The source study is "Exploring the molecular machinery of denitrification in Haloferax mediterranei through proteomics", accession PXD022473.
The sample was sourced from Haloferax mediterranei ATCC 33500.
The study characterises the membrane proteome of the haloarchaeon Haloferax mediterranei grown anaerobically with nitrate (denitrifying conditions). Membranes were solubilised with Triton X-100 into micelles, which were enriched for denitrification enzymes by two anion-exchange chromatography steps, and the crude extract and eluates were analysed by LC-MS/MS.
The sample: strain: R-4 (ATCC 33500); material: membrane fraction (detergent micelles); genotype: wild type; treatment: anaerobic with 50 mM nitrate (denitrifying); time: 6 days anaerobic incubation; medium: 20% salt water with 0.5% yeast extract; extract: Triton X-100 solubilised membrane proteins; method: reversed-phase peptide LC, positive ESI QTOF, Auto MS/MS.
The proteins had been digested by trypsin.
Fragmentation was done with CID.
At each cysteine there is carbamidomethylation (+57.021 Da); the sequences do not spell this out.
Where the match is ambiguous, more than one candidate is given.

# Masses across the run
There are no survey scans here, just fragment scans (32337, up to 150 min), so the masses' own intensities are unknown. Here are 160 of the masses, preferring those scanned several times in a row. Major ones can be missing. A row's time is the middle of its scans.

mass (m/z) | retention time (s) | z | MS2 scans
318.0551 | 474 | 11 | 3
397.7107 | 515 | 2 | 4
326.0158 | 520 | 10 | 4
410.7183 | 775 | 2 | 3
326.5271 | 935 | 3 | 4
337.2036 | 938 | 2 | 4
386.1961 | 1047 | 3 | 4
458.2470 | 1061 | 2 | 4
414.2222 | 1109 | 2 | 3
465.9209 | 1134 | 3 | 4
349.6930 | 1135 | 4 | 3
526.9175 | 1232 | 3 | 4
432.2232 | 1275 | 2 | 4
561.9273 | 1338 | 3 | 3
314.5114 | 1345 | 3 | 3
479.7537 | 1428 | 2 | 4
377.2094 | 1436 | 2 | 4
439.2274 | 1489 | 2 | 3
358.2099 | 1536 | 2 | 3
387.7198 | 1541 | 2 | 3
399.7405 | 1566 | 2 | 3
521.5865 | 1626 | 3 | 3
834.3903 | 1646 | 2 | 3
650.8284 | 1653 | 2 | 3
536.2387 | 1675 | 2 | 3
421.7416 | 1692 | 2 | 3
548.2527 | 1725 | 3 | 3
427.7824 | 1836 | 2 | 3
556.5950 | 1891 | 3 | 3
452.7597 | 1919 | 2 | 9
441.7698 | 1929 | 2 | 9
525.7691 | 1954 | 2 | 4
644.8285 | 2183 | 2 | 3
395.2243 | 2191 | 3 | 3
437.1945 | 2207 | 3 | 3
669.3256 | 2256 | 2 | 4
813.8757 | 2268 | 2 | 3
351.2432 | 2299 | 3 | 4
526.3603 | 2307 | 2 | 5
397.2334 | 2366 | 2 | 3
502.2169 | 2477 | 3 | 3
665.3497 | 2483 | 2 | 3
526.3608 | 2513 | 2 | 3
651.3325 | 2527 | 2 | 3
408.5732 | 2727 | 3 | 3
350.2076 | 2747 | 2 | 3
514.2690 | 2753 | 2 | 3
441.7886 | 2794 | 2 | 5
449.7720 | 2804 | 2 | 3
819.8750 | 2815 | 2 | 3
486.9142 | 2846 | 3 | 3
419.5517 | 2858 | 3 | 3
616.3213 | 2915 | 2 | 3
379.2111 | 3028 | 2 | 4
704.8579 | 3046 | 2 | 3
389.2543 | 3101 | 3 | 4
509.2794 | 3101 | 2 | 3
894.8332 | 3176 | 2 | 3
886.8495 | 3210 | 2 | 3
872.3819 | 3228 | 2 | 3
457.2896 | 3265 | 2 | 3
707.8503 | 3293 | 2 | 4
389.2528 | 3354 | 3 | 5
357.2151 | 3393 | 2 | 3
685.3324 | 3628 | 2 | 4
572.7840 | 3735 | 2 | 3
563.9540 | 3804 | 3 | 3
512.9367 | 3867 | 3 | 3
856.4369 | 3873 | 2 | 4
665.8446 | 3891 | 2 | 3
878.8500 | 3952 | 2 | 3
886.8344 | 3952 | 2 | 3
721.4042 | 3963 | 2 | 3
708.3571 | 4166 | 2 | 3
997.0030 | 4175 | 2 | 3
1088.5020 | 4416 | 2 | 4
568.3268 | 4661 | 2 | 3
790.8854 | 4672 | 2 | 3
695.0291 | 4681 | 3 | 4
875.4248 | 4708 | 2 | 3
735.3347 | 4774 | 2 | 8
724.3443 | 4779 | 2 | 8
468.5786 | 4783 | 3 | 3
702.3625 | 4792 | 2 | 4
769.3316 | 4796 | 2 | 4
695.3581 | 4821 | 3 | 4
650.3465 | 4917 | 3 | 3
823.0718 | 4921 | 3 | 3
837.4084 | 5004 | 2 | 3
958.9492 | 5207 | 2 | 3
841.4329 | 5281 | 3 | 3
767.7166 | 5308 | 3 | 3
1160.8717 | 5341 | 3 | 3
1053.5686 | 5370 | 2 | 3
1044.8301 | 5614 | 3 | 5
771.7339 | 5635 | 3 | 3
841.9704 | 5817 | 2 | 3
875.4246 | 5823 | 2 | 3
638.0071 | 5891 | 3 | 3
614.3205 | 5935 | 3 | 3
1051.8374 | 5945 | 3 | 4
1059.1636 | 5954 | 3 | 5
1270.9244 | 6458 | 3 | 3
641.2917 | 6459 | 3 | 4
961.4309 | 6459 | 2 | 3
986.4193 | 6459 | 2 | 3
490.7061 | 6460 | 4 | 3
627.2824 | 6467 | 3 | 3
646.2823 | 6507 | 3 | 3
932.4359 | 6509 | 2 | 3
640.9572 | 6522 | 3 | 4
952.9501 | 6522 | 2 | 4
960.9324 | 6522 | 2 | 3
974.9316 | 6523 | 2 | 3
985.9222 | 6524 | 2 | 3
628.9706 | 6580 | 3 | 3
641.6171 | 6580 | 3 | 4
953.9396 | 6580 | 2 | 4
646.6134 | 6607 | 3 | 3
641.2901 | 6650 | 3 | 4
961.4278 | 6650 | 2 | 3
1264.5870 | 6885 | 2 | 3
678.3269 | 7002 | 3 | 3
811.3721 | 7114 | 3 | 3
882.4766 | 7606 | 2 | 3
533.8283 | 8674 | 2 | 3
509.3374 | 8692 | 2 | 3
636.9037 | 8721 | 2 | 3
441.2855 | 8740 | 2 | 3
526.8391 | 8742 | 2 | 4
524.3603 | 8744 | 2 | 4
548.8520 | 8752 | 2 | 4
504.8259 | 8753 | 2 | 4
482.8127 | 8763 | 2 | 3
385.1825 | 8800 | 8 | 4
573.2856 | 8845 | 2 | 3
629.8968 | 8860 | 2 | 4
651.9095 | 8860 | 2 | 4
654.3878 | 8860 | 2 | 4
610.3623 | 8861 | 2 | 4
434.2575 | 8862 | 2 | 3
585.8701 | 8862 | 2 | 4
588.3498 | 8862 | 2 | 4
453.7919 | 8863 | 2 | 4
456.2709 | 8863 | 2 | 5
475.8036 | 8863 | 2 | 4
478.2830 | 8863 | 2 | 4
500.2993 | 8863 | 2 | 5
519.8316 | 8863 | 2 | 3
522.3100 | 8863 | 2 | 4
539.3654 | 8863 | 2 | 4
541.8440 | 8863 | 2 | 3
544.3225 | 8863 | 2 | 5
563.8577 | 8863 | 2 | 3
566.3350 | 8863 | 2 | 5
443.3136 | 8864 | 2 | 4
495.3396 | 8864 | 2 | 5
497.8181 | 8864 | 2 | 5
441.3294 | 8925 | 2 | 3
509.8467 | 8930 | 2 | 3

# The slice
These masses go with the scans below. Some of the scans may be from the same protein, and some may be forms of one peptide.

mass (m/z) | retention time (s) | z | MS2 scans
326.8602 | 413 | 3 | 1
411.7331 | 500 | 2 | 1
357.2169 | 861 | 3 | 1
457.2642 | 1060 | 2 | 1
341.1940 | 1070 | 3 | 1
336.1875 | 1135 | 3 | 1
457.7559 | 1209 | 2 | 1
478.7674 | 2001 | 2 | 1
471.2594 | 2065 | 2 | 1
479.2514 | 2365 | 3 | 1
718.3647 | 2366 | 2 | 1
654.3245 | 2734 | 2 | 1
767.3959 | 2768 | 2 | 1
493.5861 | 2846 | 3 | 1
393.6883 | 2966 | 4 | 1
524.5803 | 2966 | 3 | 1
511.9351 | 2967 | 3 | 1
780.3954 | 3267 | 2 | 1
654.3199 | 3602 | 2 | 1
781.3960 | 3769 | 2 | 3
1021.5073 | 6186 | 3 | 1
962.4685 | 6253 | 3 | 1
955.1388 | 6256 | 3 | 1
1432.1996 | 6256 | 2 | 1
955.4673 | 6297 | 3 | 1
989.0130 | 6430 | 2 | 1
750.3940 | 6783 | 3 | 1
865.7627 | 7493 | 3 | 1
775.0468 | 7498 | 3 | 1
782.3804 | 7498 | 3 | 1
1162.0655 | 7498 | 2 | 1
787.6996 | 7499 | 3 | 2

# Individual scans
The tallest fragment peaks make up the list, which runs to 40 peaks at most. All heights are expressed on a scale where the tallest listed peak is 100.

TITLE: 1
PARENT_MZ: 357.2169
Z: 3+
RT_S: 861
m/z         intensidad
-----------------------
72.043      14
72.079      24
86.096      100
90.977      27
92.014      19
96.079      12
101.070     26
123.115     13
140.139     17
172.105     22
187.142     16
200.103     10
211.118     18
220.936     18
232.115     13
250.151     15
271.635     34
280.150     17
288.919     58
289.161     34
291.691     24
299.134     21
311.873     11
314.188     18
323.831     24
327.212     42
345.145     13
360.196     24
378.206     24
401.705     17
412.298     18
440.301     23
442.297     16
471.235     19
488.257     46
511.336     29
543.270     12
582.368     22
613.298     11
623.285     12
Best match: RAVIAAQANR [0.90]
Protein: Large ribosomal subunit protein uL4 (rpl4LP, I3R7Q8)
Explained peaks: L/I immonium at 86.096, y4+ at 488.257, b3+ at 327.212, y5-NH3++ at 271.635, y2+ at 289.161, b5+ at 511.336, Q immonium at 101.070, V immonium at 72.079, y3+ at 360.196, b6++ at 291.691, b4+ at 440.301, b6+ at 582.368, y4-NH3+ at 471.235, b2-NH3+ at 211.118, a4+ at 412.298, y5++ at 280.150, y6-NH3+ at 613.298, AQ internal at 200.103

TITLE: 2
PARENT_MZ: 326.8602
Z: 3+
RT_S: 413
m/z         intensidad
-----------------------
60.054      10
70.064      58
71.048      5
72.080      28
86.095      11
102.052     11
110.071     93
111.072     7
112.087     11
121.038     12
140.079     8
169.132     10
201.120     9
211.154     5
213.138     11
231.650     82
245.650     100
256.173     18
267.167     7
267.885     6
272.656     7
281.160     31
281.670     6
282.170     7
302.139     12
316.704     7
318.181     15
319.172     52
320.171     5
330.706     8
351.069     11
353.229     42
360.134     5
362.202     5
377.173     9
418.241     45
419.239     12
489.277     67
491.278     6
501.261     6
Best match: RVPHAVSGR [0.90]
Protein: Large ribosomal subunit protein uL4 (rpl4LP, I3R7Q8)
Explained peaks: b4++ at 245.650, H immonium at 110.071, y5+ at 489.277, P immonium at 70.064, y3+ at 319.172, y4+ at 418.241, b3+ at 353.229, V immonium at 72.080, b2+ at 256.173, R-NH3 immonium at 112.087, b6++ at 330.706, b5-NH3++ at 272.656, y7++ at 362.202

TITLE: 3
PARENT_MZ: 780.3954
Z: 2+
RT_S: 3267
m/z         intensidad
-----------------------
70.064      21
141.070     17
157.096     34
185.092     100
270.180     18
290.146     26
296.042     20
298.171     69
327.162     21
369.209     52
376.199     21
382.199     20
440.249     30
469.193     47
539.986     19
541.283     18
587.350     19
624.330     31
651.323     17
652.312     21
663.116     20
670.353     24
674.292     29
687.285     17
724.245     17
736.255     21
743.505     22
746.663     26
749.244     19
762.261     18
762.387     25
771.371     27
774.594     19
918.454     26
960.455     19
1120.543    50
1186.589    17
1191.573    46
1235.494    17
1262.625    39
Best match: [Delta:H(2)C(2)]-SALAATTDSELVAER [0.40]; alternatively none of these [0.60]
Protein: Large ribosomal subunit protein uL4 (rpl4LP, I3R7Q8), if the peptide is right
Explained peaks: b2+ at 185.092, b3+ at 298.171, b4+ at 369.209, y10+ at 1120.543, y11+ at 1191.573, y12+ at 1262.625, a2+ at 157.096, b7-H2O+ at 624.330, b5+ at 440.249, y8+ at 918.454, y5+ at 587.350, a3+ at 270.180

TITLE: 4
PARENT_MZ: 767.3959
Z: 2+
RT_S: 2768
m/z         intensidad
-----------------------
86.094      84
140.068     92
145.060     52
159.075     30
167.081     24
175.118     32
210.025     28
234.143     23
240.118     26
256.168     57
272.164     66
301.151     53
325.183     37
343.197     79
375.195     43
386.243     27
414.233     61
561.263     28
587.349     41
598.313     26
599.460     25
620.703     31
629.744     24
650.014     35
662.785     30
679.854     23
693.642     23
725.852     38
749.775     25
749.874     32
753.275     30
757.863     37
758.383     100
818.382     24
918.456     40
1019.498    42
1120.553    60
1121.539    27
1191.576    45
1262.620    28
Best match: SALAATTDSELVAER [0.99]
Protein: Large ribosomal subunit protein uL4 (rpl4LP, I3R7Q8)
Explained peaks: p-H2O++ at 758.383, L/I immonium at 86.094, b4+ at 343.197, b3+ at 272.164, b5+ at 414.233, y10+ at 1120.553, y11+ at 1191.576, y3+ at 375.195, y9+ at 1019.498, y5+ at 587.349, y8+ at 918.456, b4-H2O+ at 325.183, y1+ at 175.118, b2+ at 159.075, y12+ at 1262.620, b7-H2O+ at 598.313, b9+ at 818.382, y13-NH3++ at 679.854

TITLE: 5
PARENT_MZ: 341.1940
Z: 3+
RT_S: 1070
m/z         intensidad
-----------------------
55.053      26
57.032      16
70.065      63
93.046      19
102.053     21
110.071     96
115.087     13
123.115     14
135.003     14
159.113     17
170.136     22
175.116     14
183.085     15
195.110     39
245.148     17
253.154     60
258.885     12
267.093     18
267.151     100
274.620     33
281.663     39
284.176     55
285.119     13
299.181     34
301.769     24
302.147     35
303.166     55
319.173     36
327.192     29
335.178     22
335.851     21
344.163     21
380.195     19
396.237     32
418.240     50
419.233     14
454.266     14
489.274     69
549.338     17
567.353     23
Against scan 2, the neutral mass is about 43.00 Da heavier. The peaks in common include scan 2's y3+, y4+ and y5+. Shifted by that mass, divided by the ion's charge: scan 2's b2+ to 299.181, b3+ to 396.237, b4++ to 267.151.
Best match: [Carbamyl]-RVPHAVSGR [0.75]; alternatively none of these [0.25]
Protein: Large ribosomal subunit protein uL4 (rpl4LP, I3R7Q8), if the peptide is right
Explained peaks: b4++ at 267.151, H immonium at 110.071, y5+ at 489.274, P immonium at 70.065, y4+ at 418.240, y3+ at 319.173, y3-NH3+ at 302.147, b2+ at 299.181, b3+ at 396.237, y1+ at 175.116

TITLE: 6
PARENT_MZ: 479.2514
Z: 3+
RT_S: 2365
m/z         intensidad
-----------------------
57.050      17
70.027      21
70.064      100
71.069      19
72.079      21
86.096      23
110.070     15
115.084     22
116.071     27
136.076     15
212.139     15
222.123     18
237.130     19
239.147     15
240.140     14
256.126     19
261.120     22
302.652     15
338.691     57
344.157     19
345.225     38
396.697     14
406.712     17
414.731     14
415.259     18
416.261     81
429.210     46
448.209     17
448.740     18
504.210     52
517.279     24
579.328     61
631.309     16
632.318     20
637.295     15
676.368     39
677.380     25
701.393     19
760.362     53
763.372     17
Best match: KQPYGADPYAGLR [0.99]
Protein: Large ribosomal subunit protein uL4 (rpl4LP, I3R7Q8)
Explained peaks: P immonium at 70.064, y4+ at 416.261, y5+ at 579.328, y6++ at 338.691, b7+ at 760.362, PYGAD internal at 504.210, b8++ at 429.210, y6+ at 676.368, y3+ at 345.225, b4+ at 517.279, L/I immonium at 86.096, P immonium iso1 at 71.069, b12++ at 631.309, Y immonium at 136.076, b2-H2O+ at 239.147

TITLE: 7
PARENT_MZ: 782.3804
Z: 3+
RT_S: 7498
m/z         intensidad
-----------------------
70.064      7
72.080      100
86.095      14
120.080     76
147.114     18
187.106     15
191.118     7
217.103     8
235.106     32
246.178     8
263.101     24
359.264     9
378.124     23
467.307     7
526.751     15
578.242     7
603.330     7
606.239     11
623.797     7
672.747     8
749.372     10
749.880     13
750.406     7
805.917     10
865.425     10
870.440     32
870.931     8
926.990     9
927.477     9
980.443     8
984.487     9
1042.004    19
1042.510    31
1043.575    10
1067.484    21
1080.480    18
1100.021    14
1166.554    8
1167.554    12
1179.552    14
Best match: unassigned

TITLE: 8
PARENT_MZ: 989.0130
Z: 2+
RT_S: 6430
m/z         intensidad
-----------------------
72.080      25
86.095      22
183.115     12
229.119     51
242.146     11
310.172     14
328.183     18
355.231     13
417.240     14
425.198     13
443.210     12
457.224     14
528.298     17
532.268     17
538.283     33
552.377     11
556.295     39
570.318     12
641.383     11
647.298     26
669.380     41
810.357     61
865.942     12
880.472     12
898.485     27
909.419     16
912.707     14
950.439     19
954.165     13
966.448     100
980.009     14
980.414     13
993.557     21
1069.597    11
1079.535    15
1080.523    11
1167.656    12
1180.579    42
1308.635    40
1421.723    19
Best match: EVVDLLQTLGVYDDIER [0.99]
Protein: Large ribosomal subunit protein uL4 (rpl4LP, I3R7Q8)
Explained peaks: y8+ at 966.448, y6+ at 810.357, b2+ at 229.119, y10+ at 1180.579, b6+ at 669.380, y11+ at 1308.635, b5+ at 556.295, b5-H2O+ at 538.283, b8+ at 898.485, y5+ at 647.298, V immonium at 72.080, L/I immonium at 86.095, b9-H2O+ at 993.557, y12+ at 1421.723, b3+ at 328.183, a5+ at 528.298, y4+ at 532.268, y7+ at 909.419, y9+ at 1079.535, p-H2O++ at 980.009, b3-H2O+ at 310.172, y3+ at 417.240, LLQ internal at 355.231, b4-H2O+ at 425.198, b4+ at 443.210, b11+ at 1167.656, b8-H2O+ at 880.472, y15-H2O++ at 865.942, a6+ at 641.383

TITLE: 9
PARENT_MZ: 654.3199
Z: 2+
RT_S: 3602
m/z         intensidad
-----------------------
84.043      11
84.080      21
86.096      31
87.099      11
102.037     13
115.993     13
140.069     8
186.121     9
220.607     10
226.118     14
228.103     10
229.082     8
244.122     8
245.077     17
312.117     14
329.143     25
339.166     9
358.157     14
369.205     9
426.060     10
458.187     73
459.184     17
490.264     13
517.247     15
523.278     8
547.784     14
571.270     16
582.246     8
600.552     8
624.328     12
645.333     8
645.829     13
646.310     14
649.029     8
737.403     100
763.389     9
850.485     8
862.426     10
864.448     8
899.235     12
Best match: QPYGADPYAGLR [0.90]
Protein: Large ribosomal subunit protein uL4 (rpl4LP, I3R7Q8)
Explained peaks: L/I immonium at 86.096, b5+ at 517.247, b2+ at 226.118, Q-NH3 immonium at 84.043, y8+ at 862.426

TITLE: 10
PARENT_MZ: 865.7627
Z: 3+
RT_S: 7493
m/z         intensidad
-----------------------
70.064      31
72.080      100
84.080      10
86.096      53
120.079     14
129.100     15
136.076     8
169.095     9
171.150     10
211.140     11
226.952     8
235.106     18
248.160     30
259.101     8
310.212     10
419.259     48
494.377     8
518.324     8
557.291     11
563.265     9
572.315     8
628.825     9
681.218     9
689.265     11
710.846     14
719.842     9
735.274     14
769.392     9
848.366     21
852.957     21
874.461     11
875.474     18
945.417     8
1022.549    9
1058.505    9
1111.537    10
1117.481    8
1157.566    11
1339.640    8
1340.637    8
Best match: FDDDLELPLVVSDDFEDLVK[Carbamyl]TK [0.90]
Protein: Large ribosomal subunit protein uL4 (rpl4LP, I3R7Q8)
Explained peaks: V immonium at 72.080, L/I immonium at 86.096, y3+ at 419.259, P immonium at 70.064, y2+ at 248.160, b7+ at 848.366, y7+ at 875.474, a2+ at 235.106, b6+ at 735.274, F immonium at 120.079, y12-H2O++ at 710.846, y15++ at 874.461, b10+ at 1157.566, PLV internal at 310.212, K-NH3 immonium at 84.080, y8+ at 1022.549, y13++ at 769.392, b9+ at 1058.505, y11+ iso1 at 1340.637, b8+ at 945.417, y4+ at 518.324, y11+ at 1339.640

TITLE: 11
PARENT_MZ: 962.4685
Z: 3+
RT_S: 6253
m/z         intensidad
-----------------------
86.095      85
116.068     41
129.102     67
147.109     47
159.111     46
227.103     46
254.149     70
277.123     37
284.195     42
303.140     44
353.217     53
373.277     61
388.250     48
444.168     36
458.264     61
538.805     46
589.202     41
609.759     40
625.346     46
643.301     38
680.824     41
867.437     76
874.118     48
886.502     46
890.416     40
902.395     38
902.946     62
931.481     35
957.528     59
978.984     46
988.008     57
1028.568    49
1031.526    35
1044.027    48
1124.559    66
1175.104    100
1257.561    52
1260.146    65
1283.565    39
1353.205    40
Best match: DLNGDDAGSIDLPEVFETAYRPDLIK with a sodium ion in place of a proton (+21.982 Da) (unlocalised) [0.40]; alternatively none of these [0.60]
Protein: Large ribosomal subunit protein uL4 (rpl4LP, I3R7Q8), if the peptide is right
Explained peaks: y21++ at 1175.104, L/I immonium at 86.095, y1-H2O+ at 129.102, y3+ at 373.277, y9++ at 538.805, y7-H2O+ at 886.502

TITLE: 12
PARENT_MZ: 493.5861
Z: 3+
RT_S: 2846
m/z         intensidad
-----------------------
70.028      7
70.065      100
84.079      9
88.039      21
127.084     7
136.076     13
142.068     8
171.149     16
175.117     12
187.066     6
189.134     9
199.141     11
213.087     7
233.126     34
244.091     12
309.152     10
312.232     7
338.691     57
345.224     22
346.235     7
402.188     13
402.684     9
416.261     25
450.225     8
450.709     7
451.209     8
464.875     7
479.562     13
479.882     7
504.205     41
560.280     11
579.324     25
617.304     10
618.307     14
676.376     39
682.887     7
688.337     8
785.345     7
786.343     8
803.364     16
Best match: [Carbamyl]-KQPYGADPYAGLR [0.40]; alternatively K[Carbamyl]QPYGADPYAGLR [0.35]; alternatively none of these [0.25]
Localization is not certain.
Protein: Large ribosomal subunit protein uL4 (rpl4LP, I3R7Q8), if the peptide is right
Explained peaks (top candidate): P immonium at 70.065, y6++ at 338.691, PYGAD internal at 504.205, y6+ at 676.376, y5+ at 579.324, y4+ at 416.261, y3+ at 345.224, D immonium at 88.039, b7+ at 803.364, Y immonium at 136.076, b7++ at 402.188, GAD internal at 244.091, y1+ at 175.117, b4+ at 560.280, b5+ at 617.304, b5++ at 309.152, K-NH3 immonium at 84.079, b6+ at 688.337, b7-NH3+ at 786.343, b8++ at 450.709, b7-H2O+ at 785.345, DP internal at 213.087

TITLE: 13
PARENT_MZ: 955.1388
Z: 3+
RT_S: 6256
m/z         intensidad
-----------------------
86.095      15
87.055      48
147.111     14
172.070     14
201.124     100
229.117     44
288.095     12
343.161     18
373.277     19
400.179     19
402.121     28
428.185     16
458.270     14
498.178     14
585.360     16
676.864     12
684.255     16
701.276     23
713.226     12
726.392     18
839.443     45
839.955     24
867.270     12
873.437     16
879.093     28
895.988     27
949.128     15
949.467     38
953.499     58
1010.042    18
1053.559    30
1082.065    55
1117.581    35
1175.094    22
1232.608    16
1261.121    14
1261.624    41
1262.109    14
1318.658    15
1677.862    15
Best match: DLNGDDAGSIDLPEVFETAYRPDLIK [0.99]
Protein: Large ribosomal subunit protein uL4 (rpl4LP, I3R7Q8)
Explained peaks: a2+ at 201.124, y16++ at 953.499, y19++ at 1082.065, N immonium at 87.055, y14++ at 839.443, b2+ at 229.117, p-NH3+++ at 949.467, y20++ at 1117.581, y18++ at 1053.559, y24+++ at 879.093, NGDD internal at 402.121, y15++ at 895.988, b7+ at 701.276, y21++ at 1175.094, y3+ at 373.277, b4+ at 400.179, y12++ at 726.392, y17++ at 1010.042, b3+ at 343.161, y22++ at 1232.608, b7-NH3+ at 684.255, y5+ at 585.360, L/I immonium at 86.095, p-H2O+++ at 949.128, y14+ at 1677.862, y1+ at 147.111, NG internal at 172.070, b5-NH3+ at 498.178, y23++ at 1261.121, y11++ at 676.864

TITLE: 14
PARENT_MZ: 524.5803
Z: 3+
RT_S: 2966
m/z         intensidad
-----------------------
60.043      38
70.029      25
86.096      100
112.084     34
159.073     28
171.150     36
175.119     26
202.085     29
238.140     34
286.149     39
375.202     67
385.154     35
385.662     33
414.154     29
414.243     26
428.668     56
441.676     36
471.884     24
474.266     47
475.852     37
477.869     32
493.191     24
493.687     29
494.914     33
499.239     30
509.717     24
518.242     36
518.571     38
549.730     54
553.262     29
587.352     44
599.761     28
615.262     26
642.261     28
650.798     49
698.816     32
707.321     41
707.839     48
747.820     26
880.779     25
Against scan 4, the neutral mass is about 37.94 Da heavier. Shared peaks include that scan's b5+, y1+, y3+ and y5+.
Best match: SALAATTDSELVAER with a calcium ion in place of two protons (+37.947 Da) (unlocalised) [0.90]
Protein: Large ribosomal subunit protein uL4 (rpl4LP, I3R7Q8)
Explained peaks: L/I immonium at 86.096, y3+ at 375.202, y12++ at 650.798, y4+ at 474.266, y5+ at 587.352, y13++ at 707.321, y2-H2O+ at 286.149, p-H2O+++ at 518.571, a1+ at 60.043, y13-NH3++ at 698.816, y11++ at 615.262, y1+ at 175.119, b5+ at 414.243

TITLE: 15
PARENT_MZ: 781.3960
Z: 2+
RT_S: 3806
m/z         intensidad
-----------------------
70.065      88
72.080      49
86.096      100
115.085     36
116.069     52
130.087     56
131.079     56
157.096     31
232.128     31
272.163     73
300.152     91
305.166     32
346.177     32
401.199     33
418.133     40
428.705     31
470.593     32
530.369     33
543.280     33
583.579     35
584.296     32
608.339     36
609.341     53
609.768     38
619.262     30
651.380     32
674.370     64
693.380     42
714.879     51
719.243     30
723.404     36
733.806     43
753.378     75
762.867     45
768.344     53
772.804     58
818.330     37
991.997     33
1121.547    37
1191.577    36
Best match: none found

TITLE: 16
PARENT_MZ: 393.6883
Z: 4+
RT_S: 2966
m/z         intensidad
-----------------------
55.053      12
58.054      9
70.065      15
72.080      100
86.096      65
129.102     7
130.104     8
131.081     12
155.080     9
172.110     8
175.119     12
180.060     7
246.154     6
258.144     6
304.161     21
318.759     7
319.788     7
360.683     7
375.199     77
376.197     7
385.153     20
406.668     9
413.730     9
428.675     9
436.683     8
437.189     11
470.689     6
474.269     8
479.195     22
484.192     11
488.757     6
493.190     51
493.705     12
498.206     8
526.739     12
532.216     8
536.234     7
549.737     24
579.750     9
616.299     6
Best match: SALAATTDSELVAER plus a potassium ion in place of a proton (+37.956 Da), site not determined [0.40]; alternatively none of these [0.60]
Protein: Large ribosomal subunit protein uL4 (rpl4LP, I3R7Q8), if the peptide is right
Explained peaks: V immonium at 72.080, y3+ at 375.199, L/I immonium at 86.096, y2+ at 304.161, y1+ at 175.119, a2+ at 131.081, y10++ at 579.750, y4+ at 474.269

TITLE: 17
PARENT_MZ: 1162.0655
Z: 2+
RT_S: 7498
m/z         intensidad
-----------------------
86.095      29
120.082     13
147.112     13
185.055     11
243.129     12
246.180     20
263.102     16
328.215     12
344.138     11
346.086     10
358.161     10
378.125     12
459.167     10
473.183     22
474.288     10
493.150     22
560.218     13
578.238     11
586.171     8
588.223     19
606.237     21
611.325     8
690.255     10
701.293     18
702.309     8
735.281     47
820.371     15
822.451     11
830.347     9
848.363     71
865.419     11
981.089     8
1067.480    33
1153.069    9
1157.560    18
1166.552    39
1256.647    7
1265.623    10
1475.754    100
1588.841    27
Compared with scan 10, this peptide measures about 272.15 Da lighter. Recurring here: that scan's b6+, b7+ and b10+. Shifted by that mass: scan 10's y3+ to 147.112 (y1+ here), y4+ to 246.180 (y2+ here), y11+ to 1067.480 (y9+ here).
Best match: FDDDLELPLVVSDDFEDLVK [0.99]
Protein: Large ribosomal subunit protein uL4 (rpl4LP, I3R7Q8)
Explained peaks: y13+ at 1475.754, b7+ at 848.363, b6+ at 735.281, y10+ at 1166.552, y9+ at 1067.480, L/I immonium at 86.095, y14+ at 1588.841, DDLE internal at 473.183, b4+ at 493.150, b5+ at 606.237, y2+ at 246.180, b5-H2O+ at 588.223, b10+ at 1157.560, b2+ at 263.102, a7+ at 820.371, y1+ at 147.112, F immonium at 120.082, b3+ at 378.125, y7+ at 865.419, DDD internal at 346.086, y4+ at 474.288, y11+ at 1265.623, DLE internal at 358.161, DDDL internal at 459.167, p-H2O++ at 1153.069, b7-H2O+ at 830.347, b11+ at 1256.647

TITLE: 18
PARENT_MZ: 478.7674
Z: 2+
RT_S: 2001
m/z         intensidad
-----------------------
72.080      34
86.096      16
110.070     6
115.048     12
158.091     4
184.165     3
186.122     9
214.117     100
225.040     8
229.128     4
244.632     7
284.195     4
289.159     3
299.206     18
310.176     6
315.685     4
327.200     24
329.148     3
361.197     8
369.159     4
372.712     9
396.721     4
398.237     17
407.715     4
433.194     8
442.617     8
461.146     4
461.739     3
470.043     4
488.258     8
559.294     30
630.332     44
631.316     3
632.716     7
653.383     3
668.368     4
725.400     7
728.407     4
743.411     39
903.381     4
Compared with scan 1, the neutral mass is about 113.11 Da lighter. The peaks in common include scan 1's y2+ and y4+. Moved by the same mass: scan 1's b4+ to 327.200 (b3+ here), b5+ to 398.237 (b4+ here).
Best match: [Carbamyl]-AVIAAQANR [0.85]; alternatively none of these [0.15]
Protein: Large ribosomal subunit protein uL4 (rpl4LP, I3R7Q8)
Explained peaks: b2+ at 214.117, y6+ at 630.332, y7+ at 743.411, V immonium at 72.080, y5+ at 559.294, b3+ at 327.200, a3+ at 299.206, b4+ at 398.237, L/I immonium at 86.096, b1+ at 115.048, a2+ at 186.122, y4+ at 488.258, y4++ at 244.632, VIA internal at 284.195, b7+ at 668.368, y1-NH3+ at 158.091, y2+ at 289.159

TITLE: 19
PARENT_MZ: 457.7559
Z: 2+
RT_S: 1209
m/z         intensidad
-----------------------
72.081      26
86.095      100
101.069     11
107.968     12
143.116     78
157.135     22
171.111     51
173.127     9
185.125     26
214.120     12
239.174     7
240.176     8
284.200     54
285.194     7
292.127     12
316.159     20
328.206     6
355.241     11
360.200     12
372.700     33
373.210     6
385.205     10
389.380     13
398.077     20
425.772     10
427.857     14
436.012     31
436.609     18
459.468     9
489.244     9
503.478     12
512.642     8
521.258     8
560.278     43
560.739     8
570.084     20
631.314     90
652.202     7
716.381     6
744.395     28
Best match: AVIAAQ[Deamidated]ANR [0.85]; alternatively AVIAAQAN[Deamidated]R [0.10]
Localization is not certain.
Protein: Large ribosomal subunit protein uL4 (rpl4LP, I3R7Q8)
Explained peaks (top candidate): L/I immonium at 86.095, y6+ at 631.314, a2+ at 143.116, b3+ at 284.200, b2+ at 171.111, y5+ at 560.278, y7++ at 372.700, y7+ at 744.395, V immonium at 72.081, y6++ at 316.159, y3+ at 360.200, b4+ at 355.241, IAAQ[Deamidated] internal at 385.205, y4+ at 489.244

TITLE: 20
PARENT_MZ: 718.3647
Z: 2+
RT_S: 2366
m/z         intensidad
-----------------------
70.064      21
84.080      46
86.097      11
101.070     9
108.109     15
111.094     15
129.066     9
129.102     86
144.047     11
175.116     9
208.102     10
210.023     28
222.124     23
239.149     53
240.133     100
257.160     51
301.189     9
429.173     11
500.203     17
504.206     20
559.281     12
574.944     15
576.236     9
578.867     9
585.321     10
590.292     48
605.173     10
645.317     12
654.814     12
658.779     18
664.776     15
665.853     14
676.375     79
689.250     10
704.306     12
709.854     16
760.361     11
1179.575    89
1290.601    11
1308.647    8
Best match: KQPYGADPYAGLR [0.90]
Protein: Large ribosomal subunit protein uL4 (rpl4LP, I3R7Q8)
Explained peaks: b2-NH3+ at 240.133, y11+ at 1179.575, y6+ at 676.375, b2-H2O+ at 239.149, b2+ at 257.160, y11++ at 590.292, K-NH3 immonium at 84.080, P immonium at 70.064, PYGAD internal at 504.206, p-NH3++ at 709.854, y12-H2O++ at 645.317, y12-NH3+ at 1290.601, b7+ at 760.361, L/I immonium at 86.097, GA internal at 129.066, y1+ at 175.116, Q immonium at 101.070

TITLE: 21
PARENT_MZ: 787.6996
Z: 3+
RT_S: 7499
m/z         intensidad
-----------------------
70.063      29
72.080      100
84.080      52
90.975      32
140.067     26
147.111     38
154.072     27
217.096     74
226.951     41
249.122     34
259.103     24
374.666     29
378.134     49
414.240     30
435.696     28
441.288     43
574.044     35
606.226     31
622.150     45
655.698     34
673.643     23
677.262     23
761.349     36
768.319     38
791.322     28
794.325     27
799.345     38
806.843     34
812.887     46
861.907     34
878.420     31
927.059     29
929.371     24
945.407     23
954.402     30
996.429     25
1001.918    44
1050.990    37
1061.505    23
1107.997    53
Best match: unidentified

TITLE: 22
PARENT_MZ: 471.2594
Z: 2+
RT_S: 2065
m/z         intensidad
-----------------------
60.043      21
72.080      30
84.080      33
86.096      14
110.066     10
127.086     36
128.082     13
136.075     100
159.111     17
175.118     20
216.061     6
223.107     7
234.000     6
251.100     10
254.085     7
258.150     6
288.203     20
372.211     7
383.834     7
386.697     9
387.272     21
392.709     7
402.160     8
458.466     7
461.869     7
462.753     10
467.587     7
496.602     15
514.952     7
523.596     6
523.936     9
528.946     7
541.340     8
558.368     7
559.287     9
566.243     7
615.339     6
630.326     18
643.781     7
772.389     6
Best match: [Formyl]-AVIAAQANR [0.50]; alternatively none of these [0.50]
Protein: Large ribosomal subunit protein uL4 (rpl4LP, I3R7Q8), if the peptide is right
Explained peaks: V immonium at 72.080, y1+ at 175.118, y6+ at 630.326, L/I immonium at 86.096, p-NH3++ at 462.753, y5+ at 559.287, y7++ at 372.211

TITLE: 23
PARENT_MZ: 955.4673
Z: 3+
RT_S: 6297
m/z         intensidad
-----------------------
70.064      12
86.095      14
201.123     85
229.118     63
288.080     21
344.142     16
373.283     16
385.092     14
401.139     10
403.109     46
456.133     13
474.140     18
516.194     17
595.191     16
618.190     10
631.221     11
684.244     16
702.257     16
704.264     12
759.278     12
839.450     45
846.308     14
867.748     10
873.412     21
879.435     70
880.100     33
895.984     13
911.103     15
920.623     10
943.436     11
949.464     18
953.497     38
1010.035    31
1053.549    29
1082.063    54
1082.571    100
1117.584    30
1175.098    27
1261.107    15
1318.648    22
Relative to scan 13, the neutral mass is about 0.99 Da heavier. Recurring here: that scan's y15++, y16++, y17++, y18++, y19++, y20++, y21++ and y23++. Shifted by that mass: that scan's b3+ to 344.142, b7+ to 702.257.
Best match: DLN[Deamidated]GDDAGSIDLPEVFETAYRPDLIK [0.90]
Protein: Large ribosomal subunit protein uL4 (rpl4LP, I3R7Q8)
Explained peaks: y19++ iso1 at 1082.571, a2+ at 201.123, b2+ at 229.118, y19++ at 1082.063, N[Deamidated]GDD internal at 403.109, y14++ at 839.450, y16++ at 953.497, y17++ at 1010.035, y20++ at 1117.584, y18++ at 1053.549, y21++ at 1175.098, y24++ at 1318.648, N[Deamidated]GD internal at 288.080, p-H2O+++ at 949.464, b5+ at 516.194, b3+ at 344.142, y3+ at 373.283, b7-H2O+ at 684.244, b7+ at 702.257, y23++ at 1261.107, L/I immonium at 86.095, b9+ at 846.308, y15++ at 895.984, b8+ at 759.278, P immonium at 70.064, b6+ at 631.221

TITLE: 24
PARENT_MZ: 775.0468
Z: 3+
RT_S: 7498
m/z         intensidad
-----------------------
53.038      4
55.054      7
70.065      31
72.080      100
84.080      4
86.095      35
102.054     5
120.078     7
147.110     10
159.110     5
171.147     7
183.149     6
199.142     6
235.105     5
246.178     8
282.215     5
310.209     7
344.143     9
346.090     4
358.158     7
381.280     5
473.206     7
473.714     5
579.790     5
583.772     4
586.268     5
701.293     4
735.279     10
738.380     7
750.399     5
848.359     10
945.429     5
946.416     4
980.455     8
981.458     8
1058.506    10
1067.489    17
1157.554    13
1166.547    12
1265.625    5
The same neutral mass as scan 17, in a different charge state and at about the same time. Shared peaks include that scan's b6+, b7+, b10+, y1+, y2+, y9+, y10+ and y11+.
Best match: FDDDLELPLVVSDDFEDLVK [0.99]
Protein: Large ribosomal subunit protein uL4 (rpl4LP, I3R7Q8)
Explained peaks: V immonium at 72.080, L/I immonium at 86.095, P immonium at 70.065, y9+ at 1067.489, b10+ at 1157.554, y10+ at 1166.547, b7+ at 848.359, y1+ at 147.110, b6+ at 735.279, b9+ at 1058.506, DDL internal at 344.143, y8+ iso1 at 981.458, y8+ at 980.455, y2+ at 246.178, y13++ at 738.380, DLE internal at 358.158, VV-CO internal at 171.147, F immonium at 120.078, PLV internal at 310.209, VV internal at 199.142, a2+ at 235.105, b8+ at 945.429, y11+ at 1265.625, E immonium at 102.054, y6+ at 750.399, K-NH3 immonium at 84.080, y10++ at 583.772

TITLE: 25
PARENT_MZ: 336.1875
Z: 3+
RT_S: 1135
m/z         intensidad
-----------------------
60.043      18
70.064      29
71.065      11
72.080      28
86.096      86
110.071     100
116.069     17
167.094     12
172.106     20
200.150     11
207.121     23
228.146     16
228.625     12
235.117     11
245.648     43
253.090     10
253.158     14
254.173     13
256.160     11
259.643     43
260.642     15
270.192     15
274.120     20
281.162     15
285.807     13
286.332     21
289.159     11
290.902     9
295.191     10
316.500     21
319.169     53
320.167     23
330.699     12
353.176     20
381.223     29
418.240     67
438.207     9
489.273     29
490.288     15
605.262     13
Relative to scan 2, the neutral mass is about 27.98 Da heavier. Recurring here: scan 2's y3+, y4+ and y5+. Shifted by that mass, divided by the ion's charge: that scan's b4++ to 259.643.
Best match: [Formyl]-RVPHAVSGR [0.60]; alternatively none of these [0.40]
Protein: Large ribosomal subunit protein uL4 (rpl4LP, I3R7Q8), if the peptide is right
Explained peaks: H immonium at 110.071, y4+ at 418.240, y3+ at 319.169, b4++ at 259.643, y5+ at 489.273, P immonium at 70.064, b3+ at 381.223, V immonium at 72.080, S immonium at 60.043

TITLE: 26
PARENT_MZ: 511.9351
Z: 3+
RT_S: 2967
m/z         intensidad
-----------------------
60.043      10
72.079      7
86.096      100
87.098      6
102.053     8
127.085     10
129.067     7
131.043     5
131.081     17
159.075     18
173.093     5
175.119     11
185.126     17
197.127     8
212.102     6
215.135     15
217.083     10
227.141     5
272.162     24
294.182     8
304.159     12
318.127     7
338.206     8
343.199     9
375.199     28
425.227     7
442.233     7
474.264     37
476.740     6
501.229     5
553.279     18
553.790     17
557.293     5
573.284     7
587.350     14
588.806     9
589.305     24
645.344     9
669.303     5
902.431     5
The same neutral mass as scan 4, in a different charge state, but 3 min later. The peaks in common include scan 4's b2+, b3+, b4+, y1+, y3+ and y5+.
Best match: SALAATTDSELVAER [0.90]
Protein: Large ribosomal subunit protein uL4 (rpl4LP, I3R7Q8)
Explained peaks: L/I immonium at 86.096, y4+ at 474.264, y3+ at 375.199, b3+ at 272.162, b2+ at 159.075, a2+ at 131.081, y5+ at 587.350, y2+ at 304.159, y1+ at 175.119, a1+ at 60.043, TD internal at 217.083, b4+ at 343.199, E immonium at 102.053, y5++ at 294.182, V immonium at 72.079, TTD internal at 318.127, L/I immonium iso1 at 87.098, AT internal at 173.093

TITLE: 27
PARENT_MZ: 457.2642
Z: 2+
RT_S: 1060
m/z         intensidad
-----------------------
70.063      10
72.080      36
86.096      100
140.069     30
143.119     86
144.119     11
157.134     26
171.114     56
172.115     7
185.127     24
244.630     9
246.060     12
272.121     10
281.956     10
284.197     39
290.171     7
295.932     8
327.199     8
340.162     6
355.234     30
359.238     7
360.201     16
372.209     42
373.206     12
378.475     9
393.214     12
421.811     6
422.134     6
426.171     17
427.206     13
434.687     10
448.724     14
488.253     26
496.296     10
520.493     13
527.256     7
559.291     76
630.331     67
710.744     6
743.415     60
Against scan 19, the neutral mass is about 0.98 Da lighter. The peaks in common include that scan's b2+, b3+, b4+ and y3+. Moved by the same mass, divided by the ion's charge: that scan's y4+ to 488.253, y5+ to 559.291, y6+ to 630.331, y7+ to 743.415, y7++ to 372.209.
Best match: AVIAAQANR [0.99]
Protein: Large ribosomal subunit protein uL4 (rpl4LP, I3R7Q8)
Explained peaks: L/I immonium at 86.096, a2+ at 143.119, y5+ at 559.291, y6+ at 630.331, y7+ at 743.415, b2+ at 171.114, y7++ at 372.209, b3+ at 284.197, V immonium at 72.080, b4+ at 355.234, y4+ at 488.253, IA-CO internal at 157.134, IA internal at 185.127, y3+ at 360.201, y4++ at 244.630

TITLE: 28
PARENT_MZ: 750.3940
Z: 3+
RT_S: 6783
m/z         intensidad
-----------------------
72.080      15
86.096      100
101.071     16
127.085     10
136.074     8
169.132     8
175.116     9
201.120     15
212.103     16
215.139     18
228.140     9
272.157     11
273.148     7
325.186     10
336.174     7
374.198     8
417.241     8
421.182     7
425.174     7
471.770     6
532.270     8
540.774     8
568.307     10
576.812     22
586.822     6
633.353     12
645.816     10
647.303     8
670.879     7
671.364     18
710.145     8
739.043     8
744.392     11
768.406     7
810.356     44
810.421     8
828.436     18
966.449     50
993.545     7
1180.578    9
Compared with scan 8, this peptide measures about 272.15 Da heavier. The peaks in common include scan 8's y3+, y4+, y5+, y6+, y8+ and y10+. Moved by the same mass: scan 8's b5+ to 828.436 (b7+ here).
Best match: TK[Carbamyl]EVVDLLQTLGVYDDIER [0.75]; alternatively [Carbamyl]-TKEVVDLLQTLGVYDDIER [0.10]
Localization is not certain.
Protein: Large ribosomal subunit protein uL4 (rpl4LP, I3R7Q8)
Explained peaks (top candidate): L/I immonium at 86.096, y8+ at 966.449, y6+ at 810.356, b10-H2O++ at 576.812, TL internal at 215.139, b7+ at 828.436, Q immonium at 101.071, V immonium at 72.080, b11-H2O++ at 633.353, TLG internal at 272.157, p-H2O+++ at 744.392, y11-H2O++ at 645.816, y10+ at 1180.578, y1+ at 175.116, b7-H2O+ at 810.421, y5+ at 647.303, y3+ at 417.241, y4+ at 532.270, a3+ at 374.198, Y immonium at 136.074, b12++ at 670.879

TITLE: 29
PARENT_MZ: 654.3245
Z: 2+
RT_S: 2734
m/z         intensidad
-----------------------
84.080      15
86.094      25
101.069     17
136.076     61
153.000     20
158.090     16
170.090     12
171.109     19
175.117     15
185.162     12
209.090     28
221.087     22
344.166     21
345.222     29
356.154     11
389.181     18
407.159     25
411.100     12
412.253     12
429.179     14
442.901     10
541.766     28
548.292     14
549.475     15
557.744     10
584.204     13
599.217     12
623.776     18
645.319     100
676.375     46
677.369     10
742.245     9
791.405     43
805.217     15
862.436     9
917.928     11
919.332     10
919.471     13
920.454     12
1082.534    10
Compared with scan 6, the neutral mass is about 128.10 Da lighter. Recurring here: that scan's y3+ and y6+. Shifted by that mass: that scan's b4+ to 389.181 (b3+ here).
Best match: QPYGADPYAGLR [0.99]
Protein: Large ribosomal subunit protein uL4 (rpl4LP, I3R7Q8)
Explained peaks: p-H2O++ at 645.319, Y immonium at 136.076, y6+ at 676.375, y7+ at 791.405, y3+ at 345.222, b2-NH3+ at 209.090, y10++ at 541.766, L/I immonium at 86.094, b3+ at 389.181, a1+ at 101.069, y1-NH3+ at 158.090, y1+ at 175.117, b4-NH3+ at 429.179, y9+ at 919.471, y10+ at 1082.534, y8+ at 862.436

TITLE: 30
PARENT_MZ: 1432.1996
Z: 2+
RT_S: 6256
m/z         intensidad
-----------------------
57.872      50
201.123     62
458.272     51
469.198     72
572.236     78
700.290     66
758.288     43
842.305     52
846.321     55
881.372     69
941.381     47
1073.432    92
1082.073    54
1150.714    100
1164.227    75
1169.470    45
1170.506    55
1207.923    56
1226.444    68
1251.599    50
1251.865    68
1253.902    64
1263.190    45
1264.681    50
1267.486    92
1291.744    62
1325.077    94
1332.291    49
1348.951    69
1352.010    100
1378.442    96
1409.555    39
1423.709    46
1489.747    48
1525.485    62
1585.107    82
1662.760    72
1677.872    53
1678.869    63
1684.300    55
Best match: DLNGDDAGSIDLPEVFETAYRPDLIK [0.60]; alternatively none of these [0.40]
Protein: Large ribosomal subunit protein uL4 (rpl4LP, I3R7Q8), if the peptide is right
Explained peaks: b11+ at 1073.432, y14+ iso1 at 1678.869, a2+ at 201.123, y19++ at 1082.073, y14+ at 1677.872, b10-NH3+ at 941.381, p-NH3++ at 1423.709, b8+ at 758.288

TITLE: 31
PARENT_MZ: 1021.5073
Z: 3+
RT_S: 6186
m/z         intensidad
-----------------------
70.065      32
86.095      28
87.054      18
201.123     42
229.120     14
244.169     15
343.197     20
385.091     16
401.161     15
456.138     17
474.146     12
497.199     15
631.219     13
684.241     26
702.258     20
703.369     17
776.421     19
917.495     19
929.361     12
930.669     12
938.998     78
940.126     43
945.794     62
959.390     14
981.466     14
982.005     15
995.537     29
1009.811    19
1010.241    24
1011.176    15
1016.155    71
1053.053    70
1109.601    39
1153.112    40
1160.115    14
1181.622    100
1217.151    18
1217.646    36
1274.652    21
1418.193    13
Best match: DLNGDDAGSIDLPEVFETAYRPDLIK[Carbamyl]R [0.35]; alternatively none of these [0.65]
Protein: Large ribosomal subunit protein uL4 (rpl4LP, I3R7Q8), if the peptide is right
Explained peaks: y20++ at 1181.622, y15++ at 938.998, y17++ at 1053.053, a2+ at 201.123, y19++ at 1153.112, y18++ at 1109.601, y21++ iso1 at 1217.646, P immonium at 70.065, y16++ at 995.537, L/I immonium at 86.095, b7-NH3+ at 684.241, y22++ at 1274.652, y12++ at 776.421, N immonium at 87.054, y21++ at 1217.151, b5-H2O+ at 497.199, b2+ at 229.120

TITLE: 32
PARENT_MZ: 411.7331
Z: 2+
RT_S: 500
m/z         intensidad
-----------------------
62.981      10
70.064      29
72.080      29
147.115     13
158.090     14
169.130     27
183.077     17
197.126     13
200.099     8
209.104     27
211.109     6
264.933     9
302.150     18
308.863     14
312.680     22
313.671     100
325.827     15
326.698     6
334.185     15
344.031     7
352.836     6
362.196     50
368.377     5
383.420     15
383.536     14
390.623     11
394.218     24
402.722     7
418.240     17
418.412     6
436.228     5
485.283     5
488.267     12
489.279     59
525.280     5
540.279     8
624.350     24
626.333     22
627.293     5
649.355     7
Compared with scan 2, this peptide measures about 156.11 Da lighter. The peaks in common include scan 2's y4+, y5+ and y7++. Moved by the same mass: that scan's b3+ to 197.126 (b2+ here).
Best match: VPHAVSGR [0.99]
Protein: Large ribosomal subunit protein uL4 (rpl4LP, I3R7Q8)
Explained peaks: y6++ at 313.671, y5+ at 489.279, y7++ at 362.196, P immonium at 70.064, V immonium at 72.080, a2+ at 169.130, y6+ at 626.333, y4+ at 418.240, b3+ at 334.185, y1-NH3+ at 158.090, b2+ at 197.126, p-H2O++ at 402.722

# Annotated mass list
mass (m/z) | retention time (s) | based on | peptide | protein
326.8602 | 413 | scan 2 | RVPHAVSGR | rpl4LP
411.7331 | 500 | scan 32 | VPHAVSGR | rpl4LP
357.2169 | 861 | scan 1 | RAVIAAQANR | rpl4LP
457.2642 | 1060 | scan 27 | AVIAAQANR | rpl4LP
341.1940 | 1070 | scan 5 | [Carbamyl]-RVPHAVSGR (uncertain) | rpl4LP, if the peptide is right
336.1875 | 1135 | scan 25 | [Formyl]-RVPHAVSGR (uncertain) | rpl4LP, if the peptide is right
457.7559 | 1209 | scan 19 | AVIAAQ[Deamidated]ANR (site uncertain) | rpl4LP
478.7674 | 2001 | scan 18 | [Carbamyl]-AVIAAQANR | rpl4LP
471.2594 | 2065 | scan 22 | [Formyl]-AVIAAQANR (uncertain) | rpl4LP, if the peptide is right
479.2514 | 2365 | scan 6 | KQPYGADPYAGLR | rpl4LP
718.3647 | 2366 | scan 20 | KQPYGADPYAGLR | rpl4LP
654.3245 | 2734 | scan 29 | QPYGADPYAGLR | rpl4LP
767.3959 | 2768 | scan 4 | SALAATTDSELVAER | rpl4LP
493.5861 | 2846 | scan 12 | [Carbamyl]-KQPYGADPYAGLR (only a guess) | rpl4LP, if the peptide is right
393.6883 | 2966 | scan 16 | SALAATTDSELVAER + a potassium ion in place of a proton (+37.956 Da) (site open) (only a guess) | rpl4LP, if the peptide is right
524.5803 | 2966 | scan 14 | SALAATTDSELVAER + a calcium ion in place of two protons (+37.947 Da) (site open) | rpl4LP
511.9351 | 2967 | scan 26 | SALAATTDSELVAER | rpl4LP
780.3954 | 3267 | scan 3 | [Delta:H(2)C(2)]-SALAATTDSELVAER (only a guess) | rpl4LP, if the peptide is right
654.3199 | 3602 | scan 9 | QPYGADPYAGLR | rpl4LP
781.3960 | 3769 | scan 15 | unassigned | -
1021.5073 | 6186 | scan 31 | DLNGDDAGSIDLPEVFETAYRPDLIK[Carbamyl]R (only a guess) | rpl4LP, if the peptide is right
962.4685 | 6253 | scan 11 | DLNGDDAGSIDLPEVFETAYRPDLIK plus a sodium ion in place of a proton (+21.982 Da), site not determined (only a guess) | rpl4LP, if the peptide is right
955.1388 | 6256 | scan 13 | DLNGDDAGSIDLPEVFETAYRPDLIK | rpl4LP
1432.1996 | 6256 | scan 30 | DLNGDDAGSIDLPEVFETAYRPDLIK (uncertain) | rpl4LP, if the peptide is right
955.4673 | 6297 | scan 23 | DLN[Deamidated]GDDAGSIDLPEVFETAYRPDLIK | rpl4LP
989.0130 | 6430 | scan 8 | EVVDLLQTLGVYDDIER | rpl4LP
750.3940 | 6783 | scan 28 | TK[Carbamyl]EVVDLLQTLGVYDDIER (site uncertain) | rpl4LP
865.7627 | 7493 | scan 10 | FDDDLELPLVVSDDFEDLVK[Carbamyl]TK | rpl4LP
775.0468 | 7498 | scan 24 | FDDDLELPLVVSDDFEDLVK | rpl4LP
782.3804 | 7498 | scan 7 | unassigned | -
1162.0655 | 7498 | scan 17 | FDDDLELPLVVSDDFEDLVK | rpl4LP
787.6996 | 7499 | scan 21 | unassigned | -

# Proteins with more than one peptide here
- Scans 1, 2, 4, 6, 8, 9, 10, 13, 14, 17, 18, 19, 20, 23, 24, 26, 27, 28, 29 and 32: 12 peptides of Large ribosomal subunit protein uL4 (rpl4LP, I3R7Q8). These scans cover residues 7-55, 79-87, 113-127 and 131-169 of its 248 residues. Scans 3, 5, 11, 12, 16, 22, 25, 30 and 31 may belong here too.